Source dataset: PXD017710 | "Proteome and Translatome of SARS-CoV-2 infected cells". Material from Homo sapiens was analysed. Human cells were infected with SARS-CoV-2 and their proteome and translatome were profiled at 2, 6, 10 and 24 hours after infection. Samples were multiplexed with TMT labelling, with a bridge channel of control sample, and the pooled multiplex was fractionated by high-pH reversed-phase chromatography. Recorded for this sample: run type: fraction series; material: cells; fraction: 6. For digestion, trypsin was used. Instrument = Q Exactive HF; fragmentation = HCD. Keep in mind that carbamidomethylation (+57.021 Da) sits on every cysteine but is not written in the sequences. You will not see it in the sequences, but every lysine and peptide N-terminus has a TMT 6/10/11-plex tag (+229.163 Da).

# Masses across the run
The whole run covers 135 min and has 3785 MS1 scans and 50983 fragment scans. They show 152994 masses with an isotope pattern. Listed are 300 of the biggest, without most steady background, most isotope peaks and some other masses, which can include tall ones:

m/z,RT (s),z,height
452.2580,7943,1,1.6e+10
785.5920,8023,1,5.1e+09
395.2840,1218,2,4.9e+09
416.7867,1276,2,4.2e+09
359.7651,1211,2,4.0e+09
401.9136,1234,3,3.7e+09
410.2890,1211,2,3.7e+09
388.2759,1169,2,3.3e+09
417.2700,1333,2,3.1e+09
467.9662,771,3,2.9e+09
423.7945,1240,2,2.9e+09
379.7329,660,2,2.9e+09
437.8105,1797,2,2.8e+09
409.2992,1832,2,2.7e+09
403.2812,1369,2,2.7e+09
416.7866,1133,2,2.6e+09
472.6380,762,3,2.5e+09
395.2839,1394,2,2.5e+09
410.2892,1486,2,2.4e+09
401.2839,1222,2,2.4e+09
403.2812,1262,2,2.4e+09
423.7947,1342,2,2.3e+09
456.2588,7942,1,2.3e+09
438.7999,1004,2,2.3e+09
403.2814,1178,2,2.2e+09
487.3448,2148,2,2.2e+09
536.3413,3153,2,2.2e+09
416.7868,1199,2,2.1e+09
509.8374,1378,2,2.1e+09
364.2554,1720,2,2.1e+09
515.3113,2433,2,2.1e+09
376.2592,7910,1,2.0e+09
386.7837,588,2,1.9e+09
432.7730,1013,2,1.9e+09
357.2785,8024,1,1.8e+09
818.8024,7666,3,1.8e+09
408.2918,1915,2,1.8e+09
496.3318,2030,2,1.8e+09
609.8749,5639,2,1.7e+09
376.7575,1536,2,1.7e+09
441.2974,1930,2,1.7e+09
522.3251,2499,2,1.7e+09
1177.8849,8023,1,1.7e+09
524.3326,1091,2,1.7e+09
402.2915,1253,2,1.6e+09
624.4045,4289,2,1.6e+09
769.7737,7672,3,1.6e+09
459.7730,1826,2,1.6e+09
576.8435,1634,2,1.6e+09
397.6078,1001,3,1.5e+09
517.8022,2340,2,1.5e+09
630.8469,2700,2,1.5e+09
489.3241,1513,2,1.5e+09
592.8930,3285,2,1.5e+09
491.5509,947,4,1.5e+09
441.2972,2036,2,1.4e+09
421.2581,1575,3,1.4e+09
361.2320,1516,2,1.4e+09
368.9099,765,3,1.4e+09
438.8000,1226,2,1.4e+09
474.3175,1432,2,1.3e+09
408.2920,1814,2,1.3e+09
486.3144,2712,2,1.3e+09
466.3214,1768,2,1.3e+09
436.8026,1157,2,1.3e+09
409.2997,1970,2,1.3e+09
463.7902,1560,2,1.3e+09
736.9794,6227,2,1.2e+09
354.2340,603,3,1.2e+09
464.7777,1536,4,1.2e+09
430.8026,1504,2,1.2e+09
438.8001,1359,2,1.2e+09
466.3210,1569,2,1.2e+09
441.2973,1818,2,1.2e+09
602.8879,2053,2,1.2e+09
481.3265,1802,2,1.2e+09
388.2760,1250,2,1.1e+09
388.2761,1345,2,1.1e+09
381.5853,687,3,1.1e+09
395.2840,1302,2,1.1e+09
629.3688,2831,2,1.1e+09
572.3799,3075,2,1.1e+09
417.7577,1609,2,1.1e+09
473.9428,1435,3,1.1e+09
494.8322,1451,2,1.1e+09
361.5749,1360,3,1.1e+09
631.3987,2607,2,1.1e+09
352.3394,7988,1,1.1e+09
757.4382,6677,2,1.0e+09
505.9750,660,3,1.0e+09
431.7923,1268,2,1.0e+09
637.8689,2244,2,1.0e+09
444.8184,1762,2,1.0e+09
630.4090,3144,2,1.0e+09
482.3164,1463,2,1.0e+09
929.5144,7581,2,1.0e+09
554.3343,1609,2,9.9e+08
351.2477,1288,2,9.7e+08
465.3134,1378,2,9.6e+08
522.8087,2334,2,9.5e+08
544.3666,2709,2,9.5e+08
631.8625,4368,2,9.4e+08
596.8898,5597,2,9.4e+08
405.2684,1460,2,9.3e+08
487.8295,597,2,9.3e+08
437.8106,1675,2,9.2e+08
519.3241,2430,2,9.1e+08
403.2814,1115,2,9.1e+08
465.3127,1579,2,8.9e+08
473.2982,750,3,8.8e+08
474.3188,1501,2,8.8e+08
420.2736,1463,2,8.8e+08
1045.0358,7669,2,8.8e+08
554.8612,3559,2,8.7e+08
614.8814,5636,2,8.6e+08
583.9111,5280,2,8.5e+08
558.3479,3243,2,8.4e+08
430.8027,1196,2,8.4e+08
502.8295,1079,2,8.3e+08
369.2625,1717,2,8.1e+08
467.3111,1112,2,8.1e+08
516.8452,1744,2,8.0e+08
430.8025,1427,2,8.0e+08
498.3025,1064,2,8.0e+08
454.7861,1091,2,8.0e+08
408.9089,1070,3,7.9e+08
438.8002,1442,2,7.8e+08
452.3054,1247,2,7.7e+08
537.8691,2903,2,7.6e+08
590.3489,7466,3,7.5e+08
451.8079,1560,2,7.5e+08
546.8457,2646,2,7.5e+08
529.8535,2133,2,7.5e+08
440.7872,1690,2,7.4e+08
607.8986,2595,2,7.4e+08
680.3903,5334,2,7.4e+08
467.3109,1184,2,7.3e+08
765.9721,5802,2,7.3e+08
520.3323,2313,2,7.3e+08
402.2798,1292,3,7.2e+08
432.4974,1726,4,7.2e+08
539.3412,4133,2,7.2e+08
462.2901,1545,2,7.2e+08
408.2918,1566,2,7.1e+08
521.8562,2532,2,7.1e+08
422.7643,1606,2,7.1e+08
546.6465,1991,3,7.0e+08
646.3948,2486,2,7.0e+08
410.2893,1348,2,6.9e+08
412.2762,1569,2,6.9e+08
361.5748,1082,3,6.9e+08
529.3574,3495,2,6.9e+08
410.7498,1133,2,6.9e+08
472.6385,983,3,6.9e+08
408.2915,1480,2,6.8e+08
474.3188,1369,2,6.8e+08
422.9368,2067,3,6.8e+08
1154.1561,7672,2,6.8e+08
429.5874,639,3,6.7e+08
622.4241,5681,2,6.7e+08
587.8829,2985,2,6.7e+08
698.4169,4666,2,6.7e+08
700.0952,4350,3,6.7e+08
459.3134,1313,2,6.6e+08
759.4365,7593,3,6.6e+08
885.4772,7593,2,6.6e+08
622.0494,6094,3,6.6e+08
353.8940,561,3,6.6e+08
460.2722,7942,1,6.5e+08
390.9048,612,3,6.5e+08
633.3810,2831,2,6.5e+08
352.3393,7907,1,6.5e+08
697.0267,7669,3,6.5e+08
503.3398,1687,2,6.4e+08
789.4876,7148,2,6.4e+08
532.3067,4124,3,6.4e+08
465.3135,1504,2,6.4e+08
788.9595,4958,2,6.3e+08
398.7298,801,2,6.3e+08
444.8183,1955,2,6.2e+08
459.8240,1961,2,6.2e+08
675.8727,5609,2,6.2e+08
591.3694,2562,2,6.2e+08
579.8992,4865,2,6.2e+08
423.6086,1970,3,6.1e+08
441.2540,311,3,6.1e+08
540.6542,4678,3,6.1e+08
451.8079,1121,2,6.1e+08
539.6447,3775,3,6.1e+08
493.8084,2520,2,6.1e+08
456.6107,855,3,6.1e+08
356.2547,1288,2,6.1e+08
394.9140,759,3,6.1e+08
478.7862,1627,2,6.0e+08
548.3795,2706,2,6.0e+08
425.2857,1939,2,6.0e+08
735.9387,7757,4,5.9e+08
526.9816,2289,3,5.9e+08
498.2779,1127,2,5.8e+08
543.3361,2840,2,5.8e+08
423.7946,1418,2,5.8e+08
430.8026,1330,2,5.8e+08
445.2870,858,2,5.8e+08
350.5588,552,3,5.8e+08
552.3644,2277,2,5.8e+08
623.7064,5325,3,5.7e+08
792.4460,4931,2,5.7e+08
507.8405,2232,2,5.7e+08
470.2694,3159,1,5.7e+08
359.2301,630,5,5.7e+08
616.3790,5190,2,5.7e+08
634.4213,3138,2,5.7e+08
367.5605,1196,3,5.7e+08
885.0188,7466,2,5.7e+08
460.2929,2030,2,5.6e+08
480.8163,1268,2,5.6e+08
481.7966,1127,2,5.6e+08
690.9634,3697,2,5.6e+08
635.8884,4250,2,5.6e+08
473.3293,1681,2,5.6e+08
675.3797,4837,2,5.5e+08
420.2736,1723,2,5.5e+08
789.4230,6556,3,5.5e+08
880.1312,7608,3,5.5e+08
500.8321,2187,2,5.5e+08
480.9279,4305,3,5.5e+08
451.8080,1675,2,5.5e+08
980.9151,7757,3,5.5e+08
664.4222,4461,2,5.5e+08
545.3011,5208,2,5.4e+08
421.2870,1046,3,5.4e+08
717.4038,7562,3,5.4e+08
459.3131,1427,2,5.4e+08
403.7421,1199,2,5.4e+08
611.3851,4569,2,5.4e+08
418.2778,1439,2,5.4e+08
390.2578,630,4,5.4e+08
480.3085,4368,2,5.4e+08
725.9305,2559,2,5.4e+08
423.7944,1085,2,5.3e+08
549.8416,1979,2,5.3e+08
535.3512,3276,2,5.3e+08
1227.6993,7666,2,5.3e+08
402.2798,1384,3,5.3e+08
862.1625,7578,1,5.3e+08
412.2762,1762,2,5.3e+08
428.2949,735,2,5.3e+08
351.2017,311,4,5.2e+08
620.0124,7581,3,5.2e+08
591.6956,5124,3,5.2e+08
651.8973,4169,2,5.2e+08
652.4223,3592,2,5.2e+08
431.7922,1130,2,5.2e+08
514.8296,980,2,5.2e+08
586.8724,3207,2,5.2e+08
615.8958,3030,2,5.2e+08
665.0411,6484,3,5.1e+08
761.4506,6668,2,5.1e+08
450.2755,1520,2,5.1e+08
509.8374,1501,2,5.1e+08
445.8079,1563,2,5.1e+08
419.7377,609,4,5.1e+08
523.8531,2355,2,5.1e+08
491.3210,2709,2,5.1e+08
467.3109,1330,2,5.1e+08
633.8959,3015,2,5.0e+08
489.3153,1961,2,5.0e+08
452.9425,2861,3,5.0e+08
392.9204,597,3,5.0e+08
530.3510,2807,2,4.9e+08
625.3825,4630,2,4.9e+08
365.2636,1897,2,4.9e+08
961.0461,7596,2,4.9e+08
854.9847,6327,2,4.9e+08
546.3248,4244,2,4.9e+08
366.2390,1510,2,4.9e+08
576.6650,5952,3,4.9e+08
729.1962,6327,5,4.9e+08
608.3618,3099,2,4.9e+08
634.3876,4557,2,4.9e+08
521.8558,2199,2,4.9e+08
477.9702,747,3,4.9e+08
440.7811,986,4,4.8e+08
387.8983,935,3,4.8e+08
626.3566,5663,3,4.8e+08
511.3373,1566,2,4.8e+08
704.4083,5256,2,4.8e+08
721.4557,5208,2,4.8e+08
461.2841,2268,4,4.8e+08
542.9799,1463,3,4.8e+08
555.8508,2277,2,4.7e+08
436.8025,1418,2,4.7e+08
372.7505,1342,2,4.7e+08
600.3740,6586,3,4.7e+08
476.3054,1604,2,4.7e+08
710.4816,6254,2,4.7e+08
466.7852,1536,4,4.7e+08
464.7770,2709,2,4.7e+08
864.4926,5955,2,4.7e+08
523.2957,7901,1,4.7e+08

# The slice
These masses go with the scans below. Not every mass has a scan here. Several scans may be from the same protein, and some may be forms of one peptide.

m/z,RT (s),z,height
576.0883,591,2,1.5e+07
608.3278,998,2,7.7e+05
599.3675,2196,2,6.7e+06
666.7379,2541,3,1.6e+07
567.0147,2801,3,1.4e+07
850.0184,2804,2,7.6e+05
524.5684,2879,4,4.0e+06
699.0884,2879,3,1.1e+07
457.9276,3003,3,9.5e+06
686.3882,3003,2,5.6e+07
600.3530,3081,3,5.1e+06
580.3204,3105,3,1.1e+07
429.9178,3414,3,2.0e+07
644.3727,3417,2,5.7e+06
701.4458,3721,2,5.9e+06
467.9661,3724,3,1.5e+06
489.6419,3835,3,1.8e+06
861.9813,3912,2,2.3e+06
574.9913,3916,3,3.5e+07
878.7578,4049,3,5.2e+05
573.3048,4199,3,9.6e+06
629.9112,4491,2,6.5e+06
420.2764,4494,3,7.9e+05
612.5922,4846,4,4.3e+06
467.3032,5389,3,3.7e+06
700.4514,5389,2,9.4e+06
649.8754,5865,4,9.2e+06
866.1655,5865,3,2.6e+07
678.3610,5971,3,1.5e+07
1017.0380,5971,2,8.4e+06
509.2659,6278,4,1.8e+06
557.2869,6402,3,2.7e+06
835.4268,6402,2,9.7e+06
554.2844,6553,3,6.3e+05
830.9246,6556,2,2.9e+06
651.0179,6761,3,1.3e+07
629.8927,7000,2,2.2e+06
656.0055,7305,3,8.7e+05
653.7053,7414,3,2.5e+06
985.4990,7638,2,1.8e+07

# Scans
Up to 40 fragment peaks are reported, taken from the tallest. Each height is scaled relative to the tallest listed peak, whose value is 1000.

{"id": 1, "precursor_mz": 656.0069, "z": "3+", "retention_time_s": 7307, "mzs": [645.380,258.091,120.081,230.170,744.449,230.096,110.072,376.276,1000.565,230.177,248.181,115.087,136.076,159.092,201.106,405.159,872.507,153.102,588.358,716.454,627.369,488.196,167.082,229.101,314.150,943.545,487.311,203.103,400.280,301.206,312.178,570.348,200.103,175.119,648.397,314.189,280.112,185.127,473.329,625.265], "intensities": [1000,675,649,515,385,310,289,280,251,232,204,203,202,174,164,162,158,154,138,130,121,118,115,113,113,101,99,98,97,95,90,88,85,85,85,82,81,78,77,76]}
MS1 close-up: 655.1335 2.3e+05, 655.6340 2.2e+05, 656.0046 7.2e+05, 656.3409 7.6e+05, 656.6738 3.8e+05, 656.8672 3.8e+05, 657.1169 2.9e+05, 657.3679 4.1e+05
Fragment matches:
  645.380 b5
  258.091 int. PC
  120.081 imm F
  230.170 whole tag
  744.449 b6
  230.096 int. PC-CO
  1000.565 b9
  201.106 int. PM-CO
  405.159 int. PCF
  872.507 b7
  588.358 b4
  716.454 a6
  627.369 b5-H2O
  229.101 int. PM
  943.545 b8
  487.311 b3
  203.103 y2-H2O
  400.280 b2
  301.206 b1
  570.348 b4-H2O
  200.103 int. QA
  625.265 y5
Ranked matches:
  AVSTGVQAGIPMPCFTT (almost certain, 99%)
Source protein: 6-phosphogluconate dehydrogenase, decarboxylating (PGD, P52209)

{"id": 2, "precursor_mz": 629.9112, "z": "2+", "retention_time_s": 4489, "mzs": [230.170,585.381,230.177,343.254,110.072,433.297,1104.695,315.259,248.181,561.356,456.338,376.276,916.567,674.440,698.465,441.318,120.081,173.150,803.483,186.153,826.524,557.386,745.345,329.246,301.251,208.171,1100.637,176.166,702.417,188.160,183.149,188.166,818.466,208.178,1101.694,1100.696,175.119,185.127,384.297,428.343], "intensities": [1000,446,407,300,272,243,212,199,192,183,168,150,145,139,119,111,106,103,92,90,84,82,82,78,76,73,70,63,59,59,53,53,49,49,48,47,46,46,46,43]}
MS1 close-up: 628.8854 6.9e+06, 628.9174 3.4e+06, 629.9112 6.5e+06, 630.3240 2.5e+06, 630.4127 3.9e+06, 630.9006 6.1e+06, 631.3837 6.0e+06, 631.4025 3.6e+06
Fragment matches:
  230.170 whole tag
  585.381 b3
  343.254 b1
  433.297 y2
  315.259 a1
  561.356 y3
  456.338 b2
  376.276 y1
  916.567 y6
  674.440 y4
  698.465 b4
  803.483 y5
  826.524 b5
  557.386 a3
  428.343 a2
Ranked matches:
  LLEIQGK (almost certain, 99%)
Source protein: General transcription factor 3C polypeptide 4 (GTF3C4, Q9UKN8)

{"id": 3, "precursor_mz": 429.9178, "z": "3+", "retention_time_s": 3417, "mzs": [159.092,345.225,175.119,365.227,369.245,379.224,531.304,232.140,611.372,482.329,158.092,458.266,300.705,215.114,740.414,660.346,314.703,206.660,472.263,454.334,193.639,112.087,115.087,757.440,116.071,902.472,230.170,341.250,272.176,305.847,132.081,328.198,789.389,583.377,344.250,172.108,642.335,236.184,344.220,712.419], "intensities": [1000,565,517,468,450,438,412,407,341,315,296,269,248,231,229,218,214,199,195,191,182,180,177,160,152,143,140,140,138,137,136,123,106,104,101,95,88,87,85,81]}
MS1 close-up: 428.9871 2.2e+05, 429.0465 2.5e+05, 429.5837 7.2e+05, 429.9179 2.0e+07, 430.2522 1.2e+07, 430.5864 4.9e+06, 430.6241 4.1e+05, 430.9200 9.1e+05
Fragment matches:
  159.092 imm W
  345.225 y3
  175.119 y1
  379.224 b4 2+
  531.304 y4
  232.140 y2
  611.372 b3-NH3
  482.329 b2-NH3
  158.092 y1-NH3
  215.114 y2-NH3
  740.414 b4-NH3
  660.346 y5
  314.703 b3 2+
  472.263 b5 2+
  193.639 b1 2+
  112.087 imm R-NH3
  757.440 b4
  902.472 y7
  230.170 whole tag
  328.198 y3-NH3
  789.389 y6
  642.335 y5-H2O
Ranked matches:
  RLEEWLGR (almost certain, 99%)
Source protein: Methionine--tRNA ligase, cytoplasmic (MARS1, P56192)

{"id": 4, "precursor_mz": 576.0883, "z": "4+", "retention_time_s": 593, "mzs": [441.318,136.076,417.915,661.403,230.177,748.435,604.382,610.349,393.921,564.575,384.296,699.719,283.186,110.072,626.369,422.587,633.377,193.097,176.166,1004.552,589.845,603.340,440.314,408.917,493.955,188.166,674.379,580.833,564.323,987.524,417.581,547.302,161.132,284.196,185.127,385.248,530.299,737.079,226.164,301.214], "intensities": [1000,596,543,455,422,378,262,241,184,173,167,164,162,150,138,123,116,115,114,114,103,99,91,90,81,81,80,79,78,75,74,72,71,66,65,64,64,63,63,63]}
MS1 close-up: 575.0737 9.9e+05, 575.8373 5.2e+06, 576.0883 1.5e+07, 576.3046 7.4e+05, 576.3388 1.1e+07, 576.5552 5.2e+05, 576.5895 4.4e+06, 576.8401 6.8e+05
Fragment matches: no assignments
Ranked matches: no reliable match

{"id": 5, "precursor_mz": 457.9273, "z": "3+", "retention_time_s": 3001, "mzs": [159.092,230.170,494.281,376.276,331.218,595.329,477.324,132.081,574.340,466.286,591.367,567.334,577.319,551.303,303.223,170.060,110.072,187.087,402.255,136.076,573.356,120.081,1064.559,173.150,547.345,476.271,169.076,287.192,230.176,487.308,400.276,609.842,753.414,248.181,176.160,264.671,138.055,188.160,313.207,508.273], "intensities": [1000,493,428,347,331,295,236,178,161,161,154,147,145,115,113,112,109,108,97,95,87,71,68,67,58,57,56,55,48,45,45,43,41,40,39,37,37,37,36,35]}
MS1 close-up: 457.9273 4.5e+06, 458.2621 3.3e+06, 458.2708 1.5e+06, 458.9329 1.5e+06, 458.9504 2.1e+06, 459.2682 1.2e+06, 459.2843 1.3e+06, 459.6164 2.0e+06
Fragment matches:
  159.092 imm W
  230.170 whole tag
  494.281 b2
  376.276 y1
  331.218 b1
  595.329 b3
  477.324 y2
  574.340 y3-NH3
  466.286 a2
  591.367 y3
  567.334 a3
  577.319 b3-H2O
  303.223 a1
  136.076 imm Y
  573.356 y3-H2O
  476.271 b2-H2O
Ranked matches:
  TYTWNTK (almost certain, 99%)
Source protein: Pre-mRNA-processing factor 40 homolog A (PRPF40A, O75400)

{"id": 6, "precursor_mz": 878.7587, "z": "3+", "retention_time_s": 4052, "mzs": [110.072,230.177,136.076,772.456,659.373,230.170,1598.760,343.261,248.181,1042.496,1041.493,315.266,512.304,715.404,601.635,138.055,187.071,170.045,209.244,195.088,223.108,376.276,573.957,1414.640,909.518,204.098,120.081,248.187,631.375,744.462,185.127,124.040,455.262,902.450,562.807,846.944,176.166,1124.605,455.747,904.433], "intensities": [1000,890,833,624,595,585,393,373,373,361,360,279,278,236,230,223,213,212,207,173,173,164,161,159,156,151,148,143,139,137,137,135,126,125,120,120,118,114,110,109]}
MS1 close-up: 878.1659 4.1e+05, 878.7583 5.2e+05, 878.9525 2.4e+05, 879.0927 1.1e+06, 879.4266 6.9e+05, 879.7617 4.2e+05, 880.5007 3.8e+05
Fragment matches:
  110.072 imm H
  136.076 imm Y
  772.456 b5
  659.373 b4
  230.170 whole tag
  512.304 b3
  187.071 y2-NH3
  195.088 int. GH
  909.518 b6
  204.098 y2
  120.081 imm F
  631.375 a4
  744.462 a5
  455.262 b6 2+
  902.450 b15-NH3 2+
  562.807 b8 2+
  1124.605 b8
Ranked matches:
  PGQFIHTNWTGHGGTVSSSSYNA (highly likely, 90%)
Source protein: 6-phosphogluconate dehydrogenase, decarboxylating (PGD, P52209)

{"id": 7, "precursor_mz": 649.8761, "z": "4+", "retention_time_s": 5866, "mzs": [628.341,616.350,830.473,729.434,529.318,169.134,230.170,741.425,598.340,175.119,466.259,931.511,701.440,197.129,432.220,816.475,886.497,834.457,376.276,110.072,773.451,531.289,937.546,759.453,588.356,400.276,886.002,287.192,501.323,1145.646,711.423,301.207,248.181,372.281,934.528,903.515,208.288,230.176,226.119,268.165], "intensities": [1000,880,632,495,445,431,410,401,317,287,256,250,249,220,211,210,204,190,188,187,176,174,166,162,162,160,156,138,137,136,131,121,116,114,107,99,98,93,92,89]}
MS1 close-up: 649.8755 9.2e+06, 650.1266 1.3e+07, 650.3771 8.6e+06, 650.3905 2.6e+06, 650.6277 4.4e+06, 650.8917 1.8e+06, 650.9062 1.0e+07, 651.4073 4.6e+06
Fragment matches:
  628.341 y6
  616.350 b4
  830.473 b13 2+
  729.434 b5
  529.318 b3
  169.134 int. PV-CO
  230.170 whole tag
  741.425 y7
  598.340 b4-H2O
  175.119 y1
  701.440 a5
  197.129 int. PV
  432.220 y4
  886.497 y16 2+ isotope
  773.451 b12 2+
  531.289 y5
  937.546 y9
  588.356 b9-NH3 2+
  400.276 b2
  886.002 y16 2+
  287.192 b1
  501.323 a3
  711.423 b5-H2O
  372.281 a2
  934.528 y17 2+
  226.119 int. PQ
  268.165 int. PVA
Ranked matches:
  GLESLPPLRPQQNPVLPVAGER (almost certain, 99%)
Source protein: Methionine--tRNA ligase, cytoplasmic (MARS1, P56192)

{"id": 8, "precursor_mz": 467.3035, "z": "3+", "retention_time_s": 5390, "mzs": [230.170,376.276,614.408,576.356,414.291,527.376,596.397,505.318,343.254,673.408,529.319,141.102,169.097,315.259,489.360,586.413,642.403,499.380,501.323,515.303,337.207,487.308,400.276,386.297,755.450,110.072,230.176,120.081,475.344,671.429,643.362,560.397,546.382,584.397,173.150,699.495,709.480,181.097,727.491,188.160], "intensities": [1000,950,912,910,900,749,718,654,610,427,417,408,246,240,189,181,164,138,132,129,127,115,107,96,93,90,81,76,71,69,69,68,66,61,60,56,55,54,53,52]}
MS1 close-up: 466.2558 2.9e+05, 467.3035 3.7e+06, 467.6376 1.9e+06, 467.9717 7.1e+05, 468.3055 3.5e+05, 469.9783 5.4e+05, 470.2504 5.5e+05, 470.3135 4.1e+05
Fragment matches:
  230.170 whole tag
  376.276 y1
  614.408 b4
  576.356 y3
  414.291 b2
  527.376 b3
  596.397 b4-H2O
  505.318 y2
  343.254 b1
  673.408 y4
  141.102 int. PA-CO
  169.097 int. PA
  315.259 a1
  586.413 a4
  499.380 a3
  337.207 y4 2+
  487.308 y2-H2O
  386.297 a2
  699.495 a5
  709.480 b5-H2O
  727.491 b5
Ranked matches:
  LALSIPAEK (almost certain, 99%)
Source protein: Uveal autoantigen with coiled-coil domains and ankyrin repeats (UACA, Q9BZF9)

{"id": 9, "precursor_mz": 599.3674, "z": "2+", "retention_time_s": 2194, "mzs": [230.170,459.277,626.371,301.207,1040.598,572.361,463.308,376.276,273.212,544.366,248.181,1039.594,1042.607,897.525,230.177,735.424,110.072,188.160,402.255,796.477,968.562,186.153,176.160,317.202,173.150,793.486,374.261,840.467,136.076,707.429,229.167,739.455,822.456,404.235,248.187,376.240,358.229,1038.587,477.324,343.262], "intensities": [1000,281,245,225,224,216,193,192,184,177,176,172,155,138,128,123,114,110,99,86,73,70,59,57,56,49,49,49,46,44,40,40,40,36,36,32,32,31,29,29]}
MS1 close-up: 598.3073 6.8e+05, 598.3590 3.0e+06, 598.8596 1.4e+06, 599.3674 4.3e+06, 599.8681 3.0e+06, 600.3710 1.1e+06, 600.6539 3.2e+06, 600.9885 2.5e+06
Fragment matches:
  230.170 whole tag
  459.277 b3
  626.371 y3
  301.207 b1
  572.361 b4
  463.308 y2
  376.276 y1
  273.212 a1
  544.366 a4
  897.525 y6
  735.424 b5
  402.255 b2
  796.477 y5
  374.261 a2
  136.076 imm Y
  707.429 a5
  739.455 y4
  822.456 b6
Ranked matches:
  ATGIYSK (almost certain, 99%)
Source protein: Carboxypeptidase D (CPD, O75976)

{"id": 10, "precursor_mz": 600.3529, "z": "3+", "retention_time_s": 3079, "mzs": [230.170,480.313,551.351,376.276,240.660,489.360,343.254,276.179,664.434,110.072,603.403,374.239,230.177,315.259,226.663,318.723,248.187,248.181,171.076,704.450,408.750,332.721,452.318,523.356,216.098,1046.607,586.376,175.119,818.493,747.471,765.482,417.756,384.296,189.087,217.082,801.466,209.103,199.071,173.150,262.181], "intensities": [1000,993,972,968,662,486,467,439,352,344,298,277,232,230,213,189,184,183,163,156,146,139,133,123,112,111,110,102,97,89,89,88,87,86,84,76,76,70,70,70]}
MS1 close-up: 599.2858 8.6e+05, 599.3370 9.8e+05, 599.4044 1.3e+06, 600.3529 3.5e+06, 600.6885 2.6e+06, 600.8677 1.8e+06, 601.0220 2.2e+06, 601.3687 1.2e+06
Fragment matches:
  230.170 whole tag
  480.313 b2
  551.351 b3
  376.276 y1
  240.660 b2 2+
  489.360 y2
  343.254 b1
  276.179 b3 2+
  664.434 b4
  110.072 imm H
  603.403 y3
  374.239 b5-H2O 2+
  315.259 a1
  171.076 int. TS-H2O
  704.450 y4
  332.721 b4 2+
  452.318 a2
  523.356 a3
  216.098 int. NT
  586.376 y3-NH3
  818.493 y5
  747.471 b5-H2O
  765.482 b5
  417.756 b6-H2O 2+
  189.087 int. TS
  217.082 int. SE
  801.466 y5-NH3
  209.103 int. HA
  199.071 int. SE-H2O
Ranked matches:
  IHALTSENTNLK (almost certain, 99%)
Source protein: Uveal autoantigen with coiled-coil domains and ankyrin repeats (UACA, Q9BZF9)

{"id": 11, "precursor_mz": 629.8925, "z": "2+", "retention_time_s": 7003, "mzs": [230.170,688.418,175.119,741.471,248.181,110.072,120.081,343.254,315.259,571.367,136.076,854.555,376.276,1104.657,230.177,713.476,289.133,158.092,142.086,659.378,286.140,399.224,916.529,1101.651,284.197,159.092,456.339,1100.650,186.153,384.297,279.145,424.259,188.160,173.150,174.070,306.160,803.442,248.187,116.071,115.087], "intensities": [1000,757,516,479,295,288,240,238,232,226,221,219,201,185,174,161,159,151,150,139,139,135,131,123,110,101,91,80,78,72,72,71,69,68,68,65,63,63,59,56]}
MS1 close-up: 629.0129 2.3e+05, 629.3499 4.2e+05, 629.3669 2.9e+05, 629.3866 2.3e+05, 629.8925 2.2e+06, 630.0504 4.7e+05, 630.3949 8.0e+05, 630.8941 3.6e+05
Fragment matches:
  230.170 whole tag
  688.418 y6
  175.119 y1
  741.471 b5
  343.254 b1
  315.259 a1
  571.367 b3
  854.555 b6
  713.476 a5
  289.133 y2-NH3
  158.092 y1-NH3
  286.140 int. IDG
  399.224 int. IDGL
  916.529 y8
  284.197 int. GLL
  456.339 b2
  306.160 y2
  803.442 y7
Ranked matches:
  IIDGLLVMR (almost certain, 99%)
Source protein: Peptidyl-prolyl cis-trans isomerase H (PPIH, O43447)

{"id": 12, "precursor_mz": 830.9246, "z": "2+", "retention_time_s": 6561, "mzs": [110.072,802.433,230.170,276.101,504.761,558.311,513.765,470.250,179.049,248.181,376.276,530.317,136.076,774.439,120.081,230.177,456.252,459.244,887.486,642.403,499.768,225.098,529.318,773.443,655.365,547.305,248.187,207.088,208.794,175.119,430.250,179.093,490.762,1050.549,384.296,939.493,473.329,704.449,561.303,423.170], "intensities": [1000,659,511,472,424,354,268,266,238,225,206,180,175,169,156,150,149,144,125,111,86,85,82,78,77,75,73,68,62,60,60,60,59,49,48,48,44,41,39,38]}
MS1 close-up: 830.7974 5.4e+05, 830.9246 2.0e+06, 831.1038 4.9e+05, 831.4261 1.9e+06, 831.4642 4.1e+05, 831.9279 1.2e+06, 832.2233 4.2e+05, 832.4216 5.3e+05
Fragment matches:
  110.072 imm H
  802.433 b5
  230.170 whole tag
  276.101 y2
  504.761 b7-H2O 2+
  558.311 b3
  513.765 b7 2+
  470.250 b6 2+
  179.049 y1
  530.317 a3
  774.439 a5
  120.081 imm F
  459.244 b2
  225.098 int. HS
  655.365 b4
  207.088 int. HS-H2O
  939.493 b6
  561.303 b8-H2O 2+
  423.170 y3
Ranked matches:
  DNVPFHSLVFPC (almost certain, 99%)
Source protein: Methionine--tRNA ligase, cytoplasmic (MARS1, P56192)

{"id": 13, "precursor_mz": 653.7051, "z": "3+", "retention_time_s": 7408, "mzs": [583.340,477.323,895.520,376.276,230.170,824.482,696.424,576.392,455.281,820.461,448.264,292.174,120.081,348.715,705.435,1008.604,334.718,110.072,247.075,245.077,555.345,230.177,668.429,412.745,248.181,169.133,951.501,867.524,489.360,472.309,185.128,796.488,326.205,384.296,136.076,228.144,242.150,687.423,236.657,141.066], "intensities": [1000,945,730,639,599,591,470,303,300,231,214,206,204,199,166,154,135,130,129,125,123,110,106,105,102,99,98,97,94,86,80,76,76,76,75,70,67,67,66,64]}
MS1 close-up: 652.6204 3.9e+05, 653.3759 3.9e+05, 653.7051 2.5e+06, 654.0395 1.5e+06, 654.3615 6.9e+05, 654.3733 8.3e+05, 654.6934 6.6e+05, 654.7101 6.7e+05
Fragment matches:
  583.340 b3
  477.323 y2
  895.520 b6
  376.276 y1
  230.170 whole tag
  824.482 b5
  696.424 b4
  576.392 y3
  455.281 b2
  820.461 y5
  705.435 y4
  1008.604 b7
  247.075 int. MD
  245.077 int. DE
  555.345 a3
  668.429 a4
  951.501 y6
  867.524 a6
  185.128 int. AL
  796.488 a5
  242.150 int. QI
  687.423 y4-H2O
Ranked matches:
  PQQIQALMDEVTK (almost certain, 99%)
Source protein: Methionine--tRNA ligase, cytoplasmic (MARS1, P56192)

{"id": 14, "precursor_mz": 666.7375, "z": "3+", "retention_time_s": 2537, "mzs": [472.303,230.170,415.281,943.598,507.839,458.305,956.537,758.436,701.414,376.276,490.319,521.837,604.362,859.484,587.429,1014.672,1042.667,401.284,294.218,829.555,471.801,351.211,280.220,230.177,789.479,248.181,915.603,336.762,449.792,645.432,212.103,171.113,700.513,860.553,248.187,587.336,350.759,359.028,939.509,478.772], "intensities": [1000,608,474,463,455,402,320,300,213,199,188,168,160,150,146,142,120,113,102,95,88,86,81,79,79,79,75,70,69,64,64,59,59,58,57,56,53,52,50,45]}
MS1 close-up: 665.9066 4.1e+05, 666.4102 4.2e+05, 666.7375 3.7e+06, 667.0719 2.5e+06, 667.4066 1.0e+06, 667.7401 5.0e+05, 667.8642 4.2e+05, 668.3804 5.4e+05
Fragment matches:
  472.303 b4 2+
  230.170 whole tag
  415.281 b3 2+
  943.598 b4
  956.537 y7
  758.436 y5
  701.414 y4
  376.276 y1
  490.319 y2
  521.837 b5 2+
  604.362 y3
  859.484 y6
  587.429 b1
  1014.672 a5
  1042.667 b5
  294.218 b1 2+
  829.555 b3
  351.211 y4 2+
  915.603 a4
  212.103 int. PN
  700.513 b2
  587.336 y3-NH3
  350.759 b2 2+
  939.509 y7-NH3
  478.772 y7 2+
Ranked matches:
  KIENVPTGPNNK (almost certain, 99%)
Source protein: Peptidyl-prolyl cis-trans isomerase H (PPIH, O43447)

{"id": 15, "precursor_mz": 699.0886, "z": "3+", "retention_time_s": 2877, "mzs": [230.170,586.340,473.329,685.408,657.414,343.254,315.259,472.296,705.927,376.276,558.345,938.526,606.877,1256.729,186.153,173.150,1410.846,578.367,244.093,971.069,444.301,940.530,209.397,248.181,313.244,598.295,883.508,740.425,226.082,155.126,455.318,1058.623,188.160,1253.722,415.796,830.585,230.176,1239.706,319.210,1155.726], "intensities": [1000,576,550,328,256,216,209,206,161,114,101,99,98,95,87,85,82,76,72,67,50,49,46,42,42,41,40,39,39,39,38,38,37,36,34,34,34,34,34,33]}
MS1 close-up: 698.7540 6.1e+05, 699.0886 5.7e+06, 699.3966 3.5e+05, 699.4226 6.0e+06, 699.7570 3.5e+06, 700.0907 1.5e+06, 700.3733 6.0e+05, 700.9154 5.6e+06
Fragment matches:
  230.170 whole tag
  586.340 b3
  473.329 y2
  685.408 b4
  657.414 a4
  343.254 b1
  315.259 a1
  472.296 b2
  705.927 y9 2+
  376.276 y1
  558.345 a3
  606.877 y7 2+
  1410.846 y9
  578.367 y6 2+
  244.093 int. EN
  444.301 a2
  940.530 b7
  883.508 b6
  226.082 int. EN-H2O
  455.318 y2-H2O
  415.796 y3 2+
  830.585 y3
  1155.726 y6
Ranked matches:
  IENVPTGPNNKPK (almost certain, 99%)
Source protein: Peptidyl-prolyl cis-trans isomerase H (PPIH, O43447)

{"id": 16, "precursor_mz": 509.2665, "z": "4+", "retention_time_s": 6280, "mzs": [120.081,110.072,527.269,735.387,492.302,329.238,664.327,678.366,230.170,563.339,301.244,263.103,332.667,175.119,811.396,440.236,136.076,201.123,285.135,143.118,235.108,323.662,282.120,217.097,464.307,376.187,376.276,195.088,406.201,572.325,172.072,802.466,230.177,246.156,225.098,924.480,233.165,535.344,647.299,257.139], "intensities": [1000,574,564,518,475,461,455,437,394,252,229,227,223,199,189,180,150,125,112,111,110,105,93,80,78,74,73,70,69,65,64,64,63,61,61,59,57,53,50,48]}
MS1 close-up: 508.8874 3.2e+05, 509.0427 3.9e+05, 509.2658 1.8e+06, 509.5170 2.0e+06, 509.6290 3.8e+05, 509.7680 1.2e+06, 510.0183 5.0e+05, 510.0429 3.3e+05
Fragment matches:
  120.081 imm F
  110.072 imm H
  527.269 y5
  735.387 b5
  492.302 b2
  329.238 b1
  664.327 y6
  678.366 b4
  230.170 whole tag
  563.339 b3
  301.244 a1
  263.103 int. FD
  332.667 y6 2+
  175.119 y1
  811.396 y7
  440.236 y4
  136.076 imm Y
  285.135 int. FH
  235.108 int. YA
  323.662 y6-H2O 2+
  282.120 int. HSG
  464.307 a2
  376.187 int. IFD
  195.088 int. GH
  406.201 y7 2+
  246.156 y2
  225.098 int. HS
  924.480 y8
  535.344 a3
  647.299 y6-NH3
  257.139 int. FH-CO
Ranked matches:
  VYADGIFDLFHSGHAR (almost certain, 99%)
Source protein: Choline-phosphate cytidylyltransferase A (PCYT1A, P49585) (or a close relative)

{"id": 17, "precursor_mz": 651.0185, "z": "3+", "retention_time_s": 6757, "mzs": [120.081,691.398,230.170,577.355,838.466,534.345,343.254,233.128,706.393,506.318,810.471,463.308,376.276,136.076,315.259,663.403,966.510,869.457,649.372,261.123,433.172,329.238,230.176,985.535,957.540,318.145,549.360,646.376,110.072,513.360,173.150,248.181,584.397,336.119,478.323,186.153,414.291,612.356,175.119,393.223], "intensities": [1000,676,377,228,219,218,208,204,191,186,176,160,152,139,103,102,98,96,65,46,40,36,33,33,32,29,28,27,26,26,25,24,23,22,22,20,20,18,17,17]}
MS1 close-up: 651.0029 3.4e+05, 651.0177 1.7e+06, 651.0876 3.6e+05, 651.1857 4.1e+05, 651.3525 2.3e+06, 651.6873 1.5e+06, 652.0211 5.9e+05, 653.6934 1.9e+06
Fragment matches:
  120.081 imm F
  691.398 b4
  230.170 whole tag
  577.355 b3
  838.466 b5
  534.345 y3
  343.254 b1
  233.128 int. PY-CO
  706.393 y5
  506.318 b2
  810.471 a5
  463.308 y2
  376.276 y1
  136.076 imm Y
  315.259 a1
  663.403 a4
  966.510 y7
  869.457 y6
  649.372 y4
  261.123 int. PY
  433.172 int. PYGD
  985.535 b6
  957.540 a6
  318.145 int. PYG
  549.360 a3
  336.119 int. YGD
  478.323 a2
Ranked matches:
  IYANFFPYGDASK (almost certain, 99%)
Source protein: Hippocalcin-like protein 1 (HPCAL1, P37235) (or a close relative)

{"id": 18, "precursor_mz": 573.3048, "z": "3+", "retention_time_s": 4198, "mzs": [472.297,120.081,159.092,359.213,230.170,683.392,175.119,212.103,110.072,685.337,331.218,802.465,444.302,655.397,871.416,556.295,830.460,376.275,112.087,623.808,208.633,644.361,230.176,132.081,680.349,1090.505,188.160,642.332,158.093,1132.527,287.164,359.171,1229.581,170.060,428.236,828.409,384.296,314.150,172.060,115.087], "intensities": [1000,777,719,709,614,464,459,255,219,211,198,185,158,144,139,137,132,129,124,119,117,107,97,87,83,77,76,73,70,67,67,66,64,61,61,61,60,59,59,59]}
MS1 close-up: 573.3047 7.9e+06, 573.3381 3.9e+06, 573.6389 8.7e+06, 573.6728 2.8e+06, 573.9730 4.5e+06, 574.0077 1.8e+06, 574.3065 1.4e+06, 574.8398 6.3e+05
Fragment matches:
  472.297 b2
  120.081 imm F
  159.092 imm W
  359.213 b1
  230.170 whole tag
  683.392 b4
  175.119 y1
  212.103 int. PN
  685.337 y5-NH3
  331.218 y2
  802.465 a5
  444.302 a2
  655.397 a4
  871.416 y6-NH3
  556.295 y4-NH3
  830.460 b5
  112.087 imm R-NH3
  623.808 y9 2+
  680.349 y10 2+
  158.093 y1-NH3
  1132.527 y8-NH3
  287.164 y4 2+
  359.171 int. PNF
  1229.581 y9-NH3
  428.236 y3-NH3
Ranked matches:
  ELPNFWEQNRR (almost certain, 99%)
Source protein: Carboxypeptidase D (CPD, O75976)

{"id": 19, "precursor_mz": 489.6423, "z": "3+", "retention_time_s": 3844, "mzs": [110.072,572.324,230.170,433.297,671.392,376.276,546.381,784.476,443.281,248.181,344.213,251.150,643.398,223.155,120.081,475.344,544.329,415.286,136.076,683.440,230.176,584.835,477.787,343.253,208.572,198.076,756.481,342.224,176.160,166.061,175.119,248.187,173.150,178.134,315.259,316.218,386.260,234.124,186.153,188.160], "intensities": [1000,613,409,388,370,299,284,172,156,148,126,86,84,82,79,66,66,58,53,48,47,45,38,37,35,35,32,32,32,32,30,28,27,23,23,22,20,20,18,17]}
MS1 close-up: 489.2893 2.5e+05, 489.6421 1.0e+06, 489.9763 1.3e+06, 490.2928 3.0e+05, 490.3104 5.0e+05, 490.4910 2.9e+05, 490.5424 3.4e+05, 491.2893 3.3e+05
Fragment matches:
  110.072 imm H
  572.324 b3
  230.170 whole tag
  433.297 y2
  671.392 b4
  376.276 y1
  546.381 y3
  784.476 b5
  443.281 b2
  344.213 b1
  251.150 int. LH
  643.398 a4
  223.155 int. LH-CO
  544.329 a3
  415.286 a2
  683.440 y4
  756.481 a5
  342.224 y4 2+
  316.218 a1
Ranked matches:
  NVEVLHLGK (almost certain, 99%)
Source protein: Peroxisomal ATPase PEX1 (PEX1, O43933)

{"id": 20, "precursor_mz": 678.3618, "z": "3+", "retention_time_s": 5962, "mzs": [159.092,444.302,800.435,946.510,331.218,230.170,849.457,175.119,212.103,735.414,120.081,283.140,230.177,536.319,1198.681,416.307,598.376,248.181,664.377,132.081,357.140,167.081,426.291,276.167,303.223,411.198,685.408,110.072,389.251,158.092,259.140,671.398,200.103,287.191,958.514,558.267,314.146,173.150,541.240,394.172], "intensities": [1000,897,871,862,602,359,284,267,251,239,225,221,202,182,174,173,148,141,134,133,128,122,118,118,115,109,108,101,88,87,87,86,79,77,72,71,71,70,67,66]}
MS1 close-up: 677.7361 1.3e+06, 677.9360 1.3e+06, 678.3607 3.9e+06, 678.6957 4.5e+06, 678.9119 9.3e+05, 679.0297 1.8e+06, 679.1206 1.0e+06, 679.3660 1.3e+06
Fragment matches:
  159.092 imm W
  444.302 b2
  800.435 b6
  946.510 y8
  331.218 b1
  230.170 whole tag
  849.457 y7
  175.119 y1
  212.103 int. PN
  735.414 y6
  120.081 imm F
  283.140 int. PNA
  536.319 y4
  416.307 a2
  598.376 b4
  664.377 y5
  357.140 int. PGSD
  426.291 b2-H2O
  276.167 y2
  303.223 a1
  411.198 int. PNAQ
  685.408 b5
  389.251 y3
  158.092 y1-NH3
  259.140 y2-NH3
  200.103 int. AQ
  558.267 int. PNAQF
  314.146 int. NAQ
Ranked matches:
  TLPGSDWTPNAQFITR (almost certain, 99%)
Source protein: Methionine--tRNA ligase, cytoplasmic (MARS1, P56192)

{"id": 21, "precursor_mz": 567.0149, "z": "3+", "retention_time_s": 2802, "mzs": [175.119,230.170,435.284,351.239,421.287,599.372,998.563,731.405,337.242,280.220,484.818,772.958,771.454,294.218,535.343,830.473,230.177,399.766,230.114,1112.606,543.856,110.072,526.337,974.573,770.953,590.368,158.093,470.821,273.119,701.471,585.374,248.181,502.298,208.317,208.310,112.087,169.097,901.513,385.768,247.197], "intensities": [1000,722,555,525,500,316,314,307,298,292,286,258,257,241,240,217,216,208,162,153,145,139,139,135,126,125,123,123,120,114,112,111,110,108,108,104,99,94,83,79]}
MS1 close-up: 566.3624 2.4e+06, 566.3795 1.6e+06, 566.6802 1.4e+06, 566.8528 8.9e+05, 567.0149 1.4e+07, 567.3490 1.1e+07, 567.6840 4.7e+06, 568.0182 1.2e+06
Fragment matches:
  175.119 y1
  230.170 whole tag
  435.284 b4 2+
  351.239 b2 2+
  599.372 b7 2+
  998.563 y9
  731.405 y6
  484.818 b5 2+
  294.218 b1 2+
  535.343 b6 2+
  830.473 y7
  399.766 b3 2+
  230.114 int. TQ
  1112.606 y10
  526.337 b6-H2O 2+
  590.368 b7-H2O 2+
  158.093 y1-NH3
  273.119 y2-NH3
  701.471 b2
  502.298 y4
  112.087 imm R-NH3
  169.097 int. PA
  901.513 y8
Ranked matches:
  KNPAVTQLVDR (almost certain, 99%)
Source protein: Carboxypeptidase D (CPD, O75976)

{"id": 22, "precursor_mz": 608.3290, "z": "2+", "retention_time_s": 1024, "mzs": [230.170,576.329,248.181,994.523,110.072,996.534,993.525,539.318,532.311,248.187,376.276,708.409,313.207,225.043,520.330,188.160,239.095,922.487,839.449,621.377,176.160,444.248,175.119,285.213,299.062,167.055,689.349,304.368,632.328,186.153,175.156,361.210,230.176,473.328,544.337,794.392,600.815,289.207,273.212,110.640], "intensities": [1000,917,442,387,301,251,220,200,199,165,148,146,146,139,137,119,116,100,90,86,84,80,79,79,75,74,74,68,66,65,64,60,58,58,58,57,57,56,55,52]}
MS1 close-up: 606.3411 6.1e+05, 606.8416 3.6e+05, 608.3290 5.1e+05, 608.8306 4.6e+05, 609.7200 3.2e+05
Fragment matches:
  230.170 whole tag
  576.329 precursor-CH4SO 2+
  376.276 y1
  708.409 y5
  520.330 y3
  839.449 y6
  621.377 y4
  444.248 b2-CH4SO
  689.349 b5-CH4SO
  632.328 b4-CH4SO
Ranked matches:
  M(+15.99)MSTGSK (about even, 50%)
  MM(+15.99)STGSK (about even, 40%)
Source protein: Carboxypeptidase D (CPD, O75976)

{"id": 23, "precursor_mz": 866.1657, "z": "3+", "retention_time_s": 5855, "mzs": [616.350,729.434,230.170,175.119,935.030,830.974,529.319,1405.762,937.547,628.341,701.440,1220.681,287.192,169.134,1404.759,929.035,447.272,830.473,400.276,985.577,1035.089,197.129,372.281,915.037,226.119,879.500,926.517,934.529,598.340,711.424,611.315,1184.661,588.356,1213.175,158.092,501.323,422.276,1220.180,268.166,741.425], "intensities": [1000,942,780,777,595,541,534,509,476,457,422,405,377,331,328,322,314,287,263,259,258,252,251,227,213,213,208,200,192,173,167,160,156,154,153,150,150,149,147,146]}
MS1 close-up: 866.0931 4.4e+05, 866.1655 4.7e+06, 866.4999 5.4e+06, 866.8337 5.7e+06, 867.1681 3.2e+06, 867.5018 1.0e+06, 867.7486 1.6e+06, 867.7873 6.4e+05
The same neutral mass as scan 7, in a different charge state and at about the same time. The peaks in common include that scan's b4, b5, b13 2+, y1, y6, y7, y9 and y17 2+.
Fragment matches:
  616.350 b4
  729.434 b5
  230.170 whole tag
  175.119 y1
  830.974 b13 2+ isotope
  529.319 b3
  1405.762 y13 isotope
  937.547 y9
  628.341 y6
  701.440 a5
  287.192 b1
  169.134 int. PV-CO
  1404.759 y13
  830.473 b13 2+
  400.276 b2
  197.129 int. PV
  372.281 a2
  226.119 int. PQ
  934.529 y17 2+
  598.340 b4-H2O
  711.424 b5-H2O
  611.315 y6-NH3
  588.356 b9-NH3 2+
  158.092 y1-NH3
  501.323 a3
  268.166 int. PVA
  741.425 y7
Ranked matches:
  GLESLPPLRPQQNPVLPVAGER (highly likely, 90%)
Source protein: Methionine--tRNA ligase, cytoplasmic (MARS1, P56192)

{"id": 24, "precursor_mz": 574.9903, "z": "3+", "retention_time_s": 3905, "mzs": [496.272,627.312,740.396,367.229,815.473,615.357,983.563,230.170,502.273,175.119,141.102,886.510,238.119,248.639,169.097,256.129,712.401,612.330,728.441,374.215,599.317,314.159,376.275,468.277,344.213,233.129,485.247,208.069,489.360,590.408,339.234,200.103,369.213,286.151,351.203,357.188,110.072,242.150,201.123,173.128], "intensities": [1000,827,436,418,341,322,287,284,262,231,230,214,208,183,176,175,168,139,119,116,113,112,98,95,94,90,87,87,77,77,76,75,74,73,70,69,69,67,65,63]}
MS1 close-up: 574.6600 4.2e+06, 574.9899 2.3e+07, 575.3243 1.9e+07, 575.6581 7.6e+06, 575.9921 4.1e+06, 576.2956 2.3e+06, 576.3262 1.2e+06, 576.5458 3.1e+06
Fragment matches:
  496.272 b2
  627.312 b3
  740.396 b4
  367.229 b1
  815.473 y7
  615.357 y5
  983.563 y9
  230.170 whole tag
  502.273 y4
  175.119 y1
  141.102 int. PA-CO
  886.510 y8
  238.119 int. PAS-H2O
  248.639 b2 2+
  169.097 int. PA
  256.129 int. PAS
  712.401 a4
  728.441 y6
  374.215 y3
  599.317 a3
  314.159 b3 2+
  468.277 a2
  485.247 y4-NH3
  339.234 a1
  200.103 int. QA
  369.213 int. LPAS
  286.151 y2-NH3
  357.188 y3-NH3
  110.072 imm H
  242.150 int. IQ
  201.123 int. SL
  173.128 int. SL-CO
Ranked matches:
  HEMLPASLIQAQR (almost certain, 99%)
Source protein: 6-phosphogluconate dehydrogenase, decarboxylating (PGD, P52209)

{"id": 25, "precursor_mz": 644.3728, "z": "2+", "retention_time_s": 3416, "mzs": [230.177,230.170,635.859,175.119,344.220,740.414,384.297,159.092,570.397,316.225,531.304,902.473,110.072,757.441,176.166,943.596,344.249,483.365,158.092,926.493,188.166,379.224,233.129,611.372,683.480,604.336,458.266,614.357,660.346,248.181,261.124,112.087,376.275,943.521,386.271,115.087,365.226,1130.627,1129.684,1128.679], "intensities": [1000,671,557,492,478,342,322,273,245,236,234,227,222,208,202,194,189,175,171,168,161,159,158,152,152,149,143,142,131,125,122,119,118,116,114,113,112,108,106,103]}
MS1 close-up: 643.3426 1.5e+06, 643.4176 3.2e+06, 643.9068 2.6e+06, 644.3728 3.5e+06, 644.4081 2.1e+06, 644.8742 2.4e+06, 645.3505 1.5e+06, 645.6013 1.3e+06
The same neutral mass as scan 3, at another charge and at about the same time. Recurring here: scan 3's b4, b4 2+, y1, y4, y5 and y7.
Fragment matches:
  230.170 whole tag
  635.859 precursor-NH3 2+
  175.119 y1
  740.414 b4-NH3
  159.092 imm W
  531.304 y4
  902.473 y7
  757.441 b4
  158.092 y1-NH3
  926.493 b5-NH3
  379.224 b4 2+
  611.372 b3-NH3
  660.346 y5
  112.087 imm R-NH3
  943.521 b5
  386.271 b1
Ranked matches:
  RLEEWLGR (almost certain, 99%)
Source protein: Methionine--tRNA ligase, cytoplasmic (MARS1, P56192)

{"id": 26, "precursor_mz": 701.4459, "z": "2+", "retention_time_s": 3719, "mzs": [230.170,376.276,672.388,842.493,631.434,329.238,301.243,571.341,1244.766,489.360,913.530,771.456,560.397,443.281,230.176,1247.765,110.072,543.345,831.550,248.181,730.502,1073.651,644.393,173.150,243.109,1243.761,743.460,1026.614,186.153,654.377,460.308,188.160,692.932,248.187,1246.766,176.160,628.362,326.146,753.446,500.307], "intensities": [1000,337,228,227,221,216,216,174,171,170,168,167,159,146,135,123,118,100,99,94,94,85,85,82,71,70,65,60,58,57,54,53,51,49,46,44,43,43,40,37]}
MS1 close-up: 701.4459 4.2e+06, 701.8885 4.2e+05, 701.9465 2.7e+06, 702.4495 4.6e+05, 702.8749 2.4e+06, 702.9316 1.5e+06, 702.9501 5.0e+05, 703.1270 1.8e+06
Fragment matches:
  230.170 whole tag
  376.276 y1
  672.388 b4
  842.493 b6
  631.434 y4
  329.238 b1
  301.243 a1
  571.341 b3
  489.360 y2
  913.530 b7
  771.456 b5
  560.397 y3
  443.281 b2
  543.345 a3
  831.550 y6
  730.502 y5
  1073.651 y8
  644.393 a4
  243.109 int. NQ
  743.460 a5
  1026.614 b8
  654.377 b4-H2O
  692.932 precursor-NH3 2+
  753.446 b5-H2O
Ranked matches:
  VNQTVAALK (almost certain, 99%)
Source protein: Ribonuclease H2 subunit B (RNASEH2B, Q5TBB1)

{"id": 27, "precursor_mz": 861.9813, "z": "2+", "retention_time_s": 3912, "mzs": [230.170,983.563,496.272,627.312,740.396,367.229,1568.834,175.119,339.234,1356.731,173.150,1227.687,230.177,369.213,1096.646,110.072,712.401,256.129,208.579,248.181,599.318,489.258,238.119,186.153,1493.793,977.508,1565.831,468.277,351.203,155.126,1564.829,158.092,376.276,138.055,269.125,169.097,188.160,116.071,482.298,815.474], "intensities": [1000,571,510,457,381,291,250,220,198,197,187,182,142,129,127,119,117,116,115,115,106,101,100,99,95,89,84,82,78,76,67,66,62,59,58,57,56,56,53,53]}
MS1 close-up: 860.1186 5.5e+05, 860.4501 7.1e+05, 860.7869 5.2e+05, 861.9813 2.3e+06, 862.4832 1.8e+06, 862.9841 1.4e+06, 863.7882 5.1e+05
The same neutral mass as scan 24, at another charge and at about the same time. Shared peaks include scan 24's b1, b2, b3, b4, y1, y7 and y9.
Fragment matches:
  230.170 whole tag
  983.563 y9
  496.272 b2
  627.312 b3
  740.396 b4
  367.229 b1
  175.119 y1
  339.234 a1
  1356.731 y12
  1227.687 y11
  369.213 int. LPAS
  1096.646 y10
  110.072 imm H
  712.401 a4
  256.129 int. PAS
  599.318 a3
  489.258 b7-H2O 2+
  238.119 int. PAS-H2O
  977.508 b7-H2O
  468.277 a2
  158.092 y1-NH3
  169.097 int. PA
  482.298 int. PASLI
  815.474 y7
Ranked matches:
  HEMLPASLIQAQR (almost certain, 99%)
Source protein: 6-phosphogluconate dehydrogenase, decarboxylating (PGD, P52209)

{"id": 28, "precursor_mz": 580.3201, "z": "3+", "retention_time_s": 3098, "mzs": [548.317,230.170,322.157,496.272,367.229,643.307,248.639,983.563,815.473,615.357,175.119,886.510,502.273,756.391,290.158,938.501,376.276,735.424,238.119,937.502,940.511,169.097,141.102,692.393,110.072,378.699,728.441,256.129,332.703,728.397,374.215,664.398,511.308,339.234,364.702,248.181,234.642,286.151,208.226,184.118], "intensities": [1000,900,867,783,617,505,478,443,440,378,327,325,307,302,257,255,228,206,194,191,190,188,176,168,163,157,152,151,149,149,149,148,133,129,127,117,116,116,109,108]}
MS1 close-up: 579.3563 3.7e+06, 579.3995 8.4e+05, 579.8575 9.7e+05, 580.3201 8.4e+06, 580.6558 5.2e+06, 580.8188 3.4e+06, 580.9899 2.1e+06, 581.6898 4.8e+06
Against scan 24, the neutral mass is about 15.99 Da heavier. Recurring here: that scan's y1, y3, y4, y5, y6, y7, y8 and y9. Shifted by that mass, divided by the ion's charge: that scan's b3 to 643.307, b3 2+ to 322.157, b4 to 756.391.
Fragment matches:
  230.170 whole tag
  322.157 b3 2+
  496.272 b2
  367.229 b1
  643.307 b3
  248.639 b2 2+
  983.563 y9
  815.473 y7
  615.357 y5
  175.119 y1
  886.510 y8
  502.273 y4
  756.391 b4
  238.119 int. PAS-H2O
  169.097 int. PA
  141.102 int. PA-CO
  692.393 b4-CH4SO
  110.072 imm H
  378.699 b4 2+
  728.441 y6
  256.129 int. PAS
  728.397 a4
  374.215 y3
  339.234 a1
  286.151 y2-NH3
  184.118 b1 2+
Ranked matches:
  HEM(+15.99)LPASLIQAQR (almost certain, 99%)
Source protein: 6-phosphogluconate dehydrogenase, decarboxylating (PGD, P52209)

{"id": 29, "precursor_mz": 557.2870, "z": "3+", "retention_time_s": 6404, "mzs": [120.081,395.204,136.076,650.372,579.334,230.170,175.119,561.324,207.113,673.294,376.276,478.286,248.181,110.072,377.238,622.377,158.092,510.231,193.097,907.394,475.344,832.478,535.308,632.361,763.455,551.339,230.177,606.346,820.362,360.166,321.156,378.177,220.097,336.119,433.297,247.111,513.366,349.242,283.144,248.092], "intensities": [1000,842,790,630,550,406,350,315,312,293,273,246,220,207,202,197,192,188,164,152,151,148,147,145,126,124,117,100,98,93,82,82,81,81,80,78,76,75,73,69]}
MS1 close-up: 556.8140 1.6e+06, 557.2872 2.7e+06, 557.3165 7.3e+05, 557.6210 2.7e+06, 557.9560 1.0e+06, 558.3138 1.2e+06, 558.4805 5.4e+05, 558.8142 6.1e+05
Fragment matches:
  120.081 imm F
  395.204 y3
  136.076 imm Y
  650.372 b4
  579.334 b3
  230.170 whole tag
  175.119 y1
  561.324 b3-H2O
  673.294 y5
  478.286 b2
  377.238 b1
  622.377 a4
  158.092 y1-NH3
  510.231 y4
  907.394 y7
  832.478 b6-H2O
  632.361 b4-H2O
  763.455 b5
  551.339 a3
  820.362 y6
  321.156 y2-NH3
  378.177 y3-NH3
  336.119 int. YDG
  349.242 a1
Ranked matches:
  FTTALSFYDGYR (almost certain, 99%)
Source protein: 6-phosphogluconate dehydrogenase, decarboxylating (PGD, P52209)

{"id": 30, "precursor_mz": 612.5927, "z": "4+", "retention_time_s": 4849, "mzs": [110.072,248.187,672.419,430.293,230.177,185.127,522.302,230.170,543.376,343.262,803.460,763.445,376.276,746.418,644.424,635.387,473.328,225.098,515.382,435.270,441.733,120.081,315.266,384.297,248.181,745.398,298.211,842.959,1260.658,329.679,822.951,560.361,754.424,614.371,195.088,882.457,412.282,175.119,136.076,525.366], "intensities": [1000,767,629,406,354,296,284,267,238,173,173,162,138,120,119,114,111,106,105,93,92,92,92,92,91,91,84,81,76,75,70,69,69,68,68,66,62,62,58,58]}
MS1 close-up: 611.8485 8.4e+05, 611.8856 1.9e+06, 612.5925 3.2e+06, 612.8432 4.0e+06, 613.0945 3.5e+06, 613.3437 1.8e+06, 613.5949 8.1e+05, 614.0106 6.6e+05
Fragment matches: no assignments
Ranked matches: unassigned

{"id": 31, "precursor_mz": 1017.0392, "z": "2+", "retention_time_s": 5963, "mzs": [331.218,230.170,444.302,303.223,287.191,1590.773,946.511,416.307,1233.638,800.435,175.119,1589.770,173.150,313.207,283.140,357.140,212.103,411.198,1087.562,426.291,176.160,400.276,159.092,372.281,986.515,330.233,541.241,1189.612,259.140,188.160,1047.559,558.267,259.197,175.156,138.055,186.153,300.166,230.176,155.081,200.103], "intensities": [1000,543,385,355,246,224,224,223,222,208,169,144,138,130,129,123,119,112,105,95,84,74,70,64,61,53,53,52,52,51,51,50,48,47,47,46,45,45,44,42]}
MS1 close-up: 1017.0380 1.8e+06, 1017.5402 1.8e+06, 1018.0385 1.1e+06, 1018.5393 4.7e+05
The same neutral mass as scan 20, in a different charge state and at about the same time. Shared peaks include that scan's b1, b2, b6, y1 and y8.
Fragment matches:
  331.218 b1
  230.170 whole tag
  444.302 b2
  303.223 a1
  1590.773 y14 isotope
  946.511 y8
  416.307 a2
  1233.638 y10
  800.435 b6
  175.119 y1
  1589.770 y14
  283.140 int. PNA
  357.140 int. PGSD
  212.103 int. PN
  411.198 int. PNAQ
  1087.562 b8
  426.291 b2-H2O
  159.092 imm W
  986.515 b7
  259.140 y2-NH3
  1047.559 y9
  558.267 int. PNAQF
  155.081 int. PG
  200.103 int. AQ
Ranked matches:
  TLPGSDWTPNAQFITR (highly likely, 90%)
Source protein: Methionine--tRNA ligase, cytoplasmic (MARS1, P56192)

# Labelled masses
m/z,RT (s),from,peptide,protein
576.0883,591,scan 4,not assigned,-
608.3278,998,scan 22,M(+15.99)MSTGSK (site uncertain),CPD
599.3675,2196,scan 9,ATGIYSK,CPD
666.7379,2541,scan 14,KIENVPTGPNNK,PPIH
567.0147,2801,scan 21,KNPAVTQLVDR,CPD
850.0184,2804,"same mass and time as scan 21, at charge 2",KNPAVTQLVDR,CPD
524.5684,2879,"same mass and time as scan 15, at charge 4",IENVPTGPNNKPK,PPIH
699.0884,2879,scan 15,IENVPTGPNNKPK,PPIH
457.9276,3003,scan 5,TYTWNTK,PRPF40A
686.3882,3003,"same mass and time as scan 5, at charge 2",TYTWNTK,PRPF40A
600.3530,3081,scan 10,IHALTSENTNLK,UACA
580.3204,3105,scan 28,HEM(+15.99)LPASLIQAQR,PGD
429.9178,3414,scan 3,RLEEWLGR,MARS1
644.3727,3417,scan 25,RLEEWLGR,MARS1
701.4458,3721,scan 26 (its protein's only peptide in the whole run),VNQTVAALK,RNASEH2B (rests on one peptide)
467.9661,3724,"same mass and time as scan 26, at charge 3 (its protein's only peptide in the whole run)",VNQTVAALK,RNASEH2B (rests on one peptide)
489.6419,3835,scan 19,NVEVLHLGK,PEX1
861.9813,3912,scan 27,HEMLPASLIQAQR,PGD
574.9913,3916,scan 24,HEMLPASLIQAQR,PGD
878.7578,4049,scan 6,PGQFIHTNWTGHGGTVSSSSYNA,PGD
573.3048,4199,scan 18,ELPNFWEQNRR,CPD
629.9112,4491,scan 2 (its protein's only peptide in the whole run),LLEIQGK,GTF3C4 (rests on one peptide)
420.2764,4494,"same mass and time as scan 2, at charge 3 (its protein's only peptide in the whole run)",LLEIQGK,GTF3C4 (rests on one peptide)
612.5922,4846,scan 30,not assigned,-
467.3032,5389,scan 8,LALSIPAEK,UACA
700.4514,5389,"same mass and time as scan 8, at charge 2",LALSIPAEK,UACA
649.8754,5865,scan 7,GLESLPPLRPQQNPVLPVAGER,MARS1
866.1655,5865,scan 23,GLESLPPLRPQQNPVLPVAGER,MARS1
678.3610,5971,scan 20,TLPGSDWTPNAQFITR,MARS1
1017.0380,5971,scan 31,TLPGSDWTPNAQFITR,MARS1
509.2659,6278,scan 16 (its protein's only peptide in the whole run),VYADGIFDLFHSGHAR,PCYT1A (or a close relative) (rests on one peptide)
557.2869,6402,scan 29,FTTALSFYDGYR,PGD
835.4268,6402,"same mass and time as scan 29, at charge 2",FTTALSFYDGYR,PGD
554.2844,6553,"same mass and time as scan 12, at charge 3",DNVPFHSLVFPC,MARS1
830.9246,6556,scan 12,DNVPFHSLVFPC,MARS1
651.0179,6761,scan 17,IYANFFPYGDASK,HPCAL1 (or a close relative)
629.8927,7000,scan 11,IIDGLLVMR,PPIH
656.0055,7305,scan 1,AVSTGVQAGIPMPCFTT,PGD
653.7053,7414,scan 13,PQQIQALMDEVTK,MARS1
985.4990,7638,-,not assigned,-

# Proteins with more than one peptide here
- Scans 1, 6, 24, 27, 28 and 29: 4 peptides of 6-phosphogluconate dehydrogenase, decarboxylating (PGD, P52209). These scans cover residues 409-447 and 461-483 of its 483 residues.
- Scans 3, 7, 12, 13, 20, 23, 25 and 31: 5 peptides of Methionine--tRNA ligase, cytoplasmic (MARS1, P56192). These scans cover residues 243-264, 460-483, 555-566 and 839-851 of its 900 residues.
- Scans 8 and 10: 2 peptides of Uveal autoantigen with coiled-coil domains and ankyrin repeats (UACA, Q9BZF9). These scans cover residues 623-631 and 841-852 of its 1416 residues.
- Scans 9, 18, 21 and 22: 4 peptides of Carboxypeptidase D (CPD, O75976). These scans cover residues 275-281, 773-783, 1017-1027 and 1350-1356 of its 1380 residues.
- Scans 11, 14 and 15: 3 peptides of Peptidyl-prolyl cis-trans isomerase H (PPIH, O43447). These scans cover residues 144-166 of its 177 residues.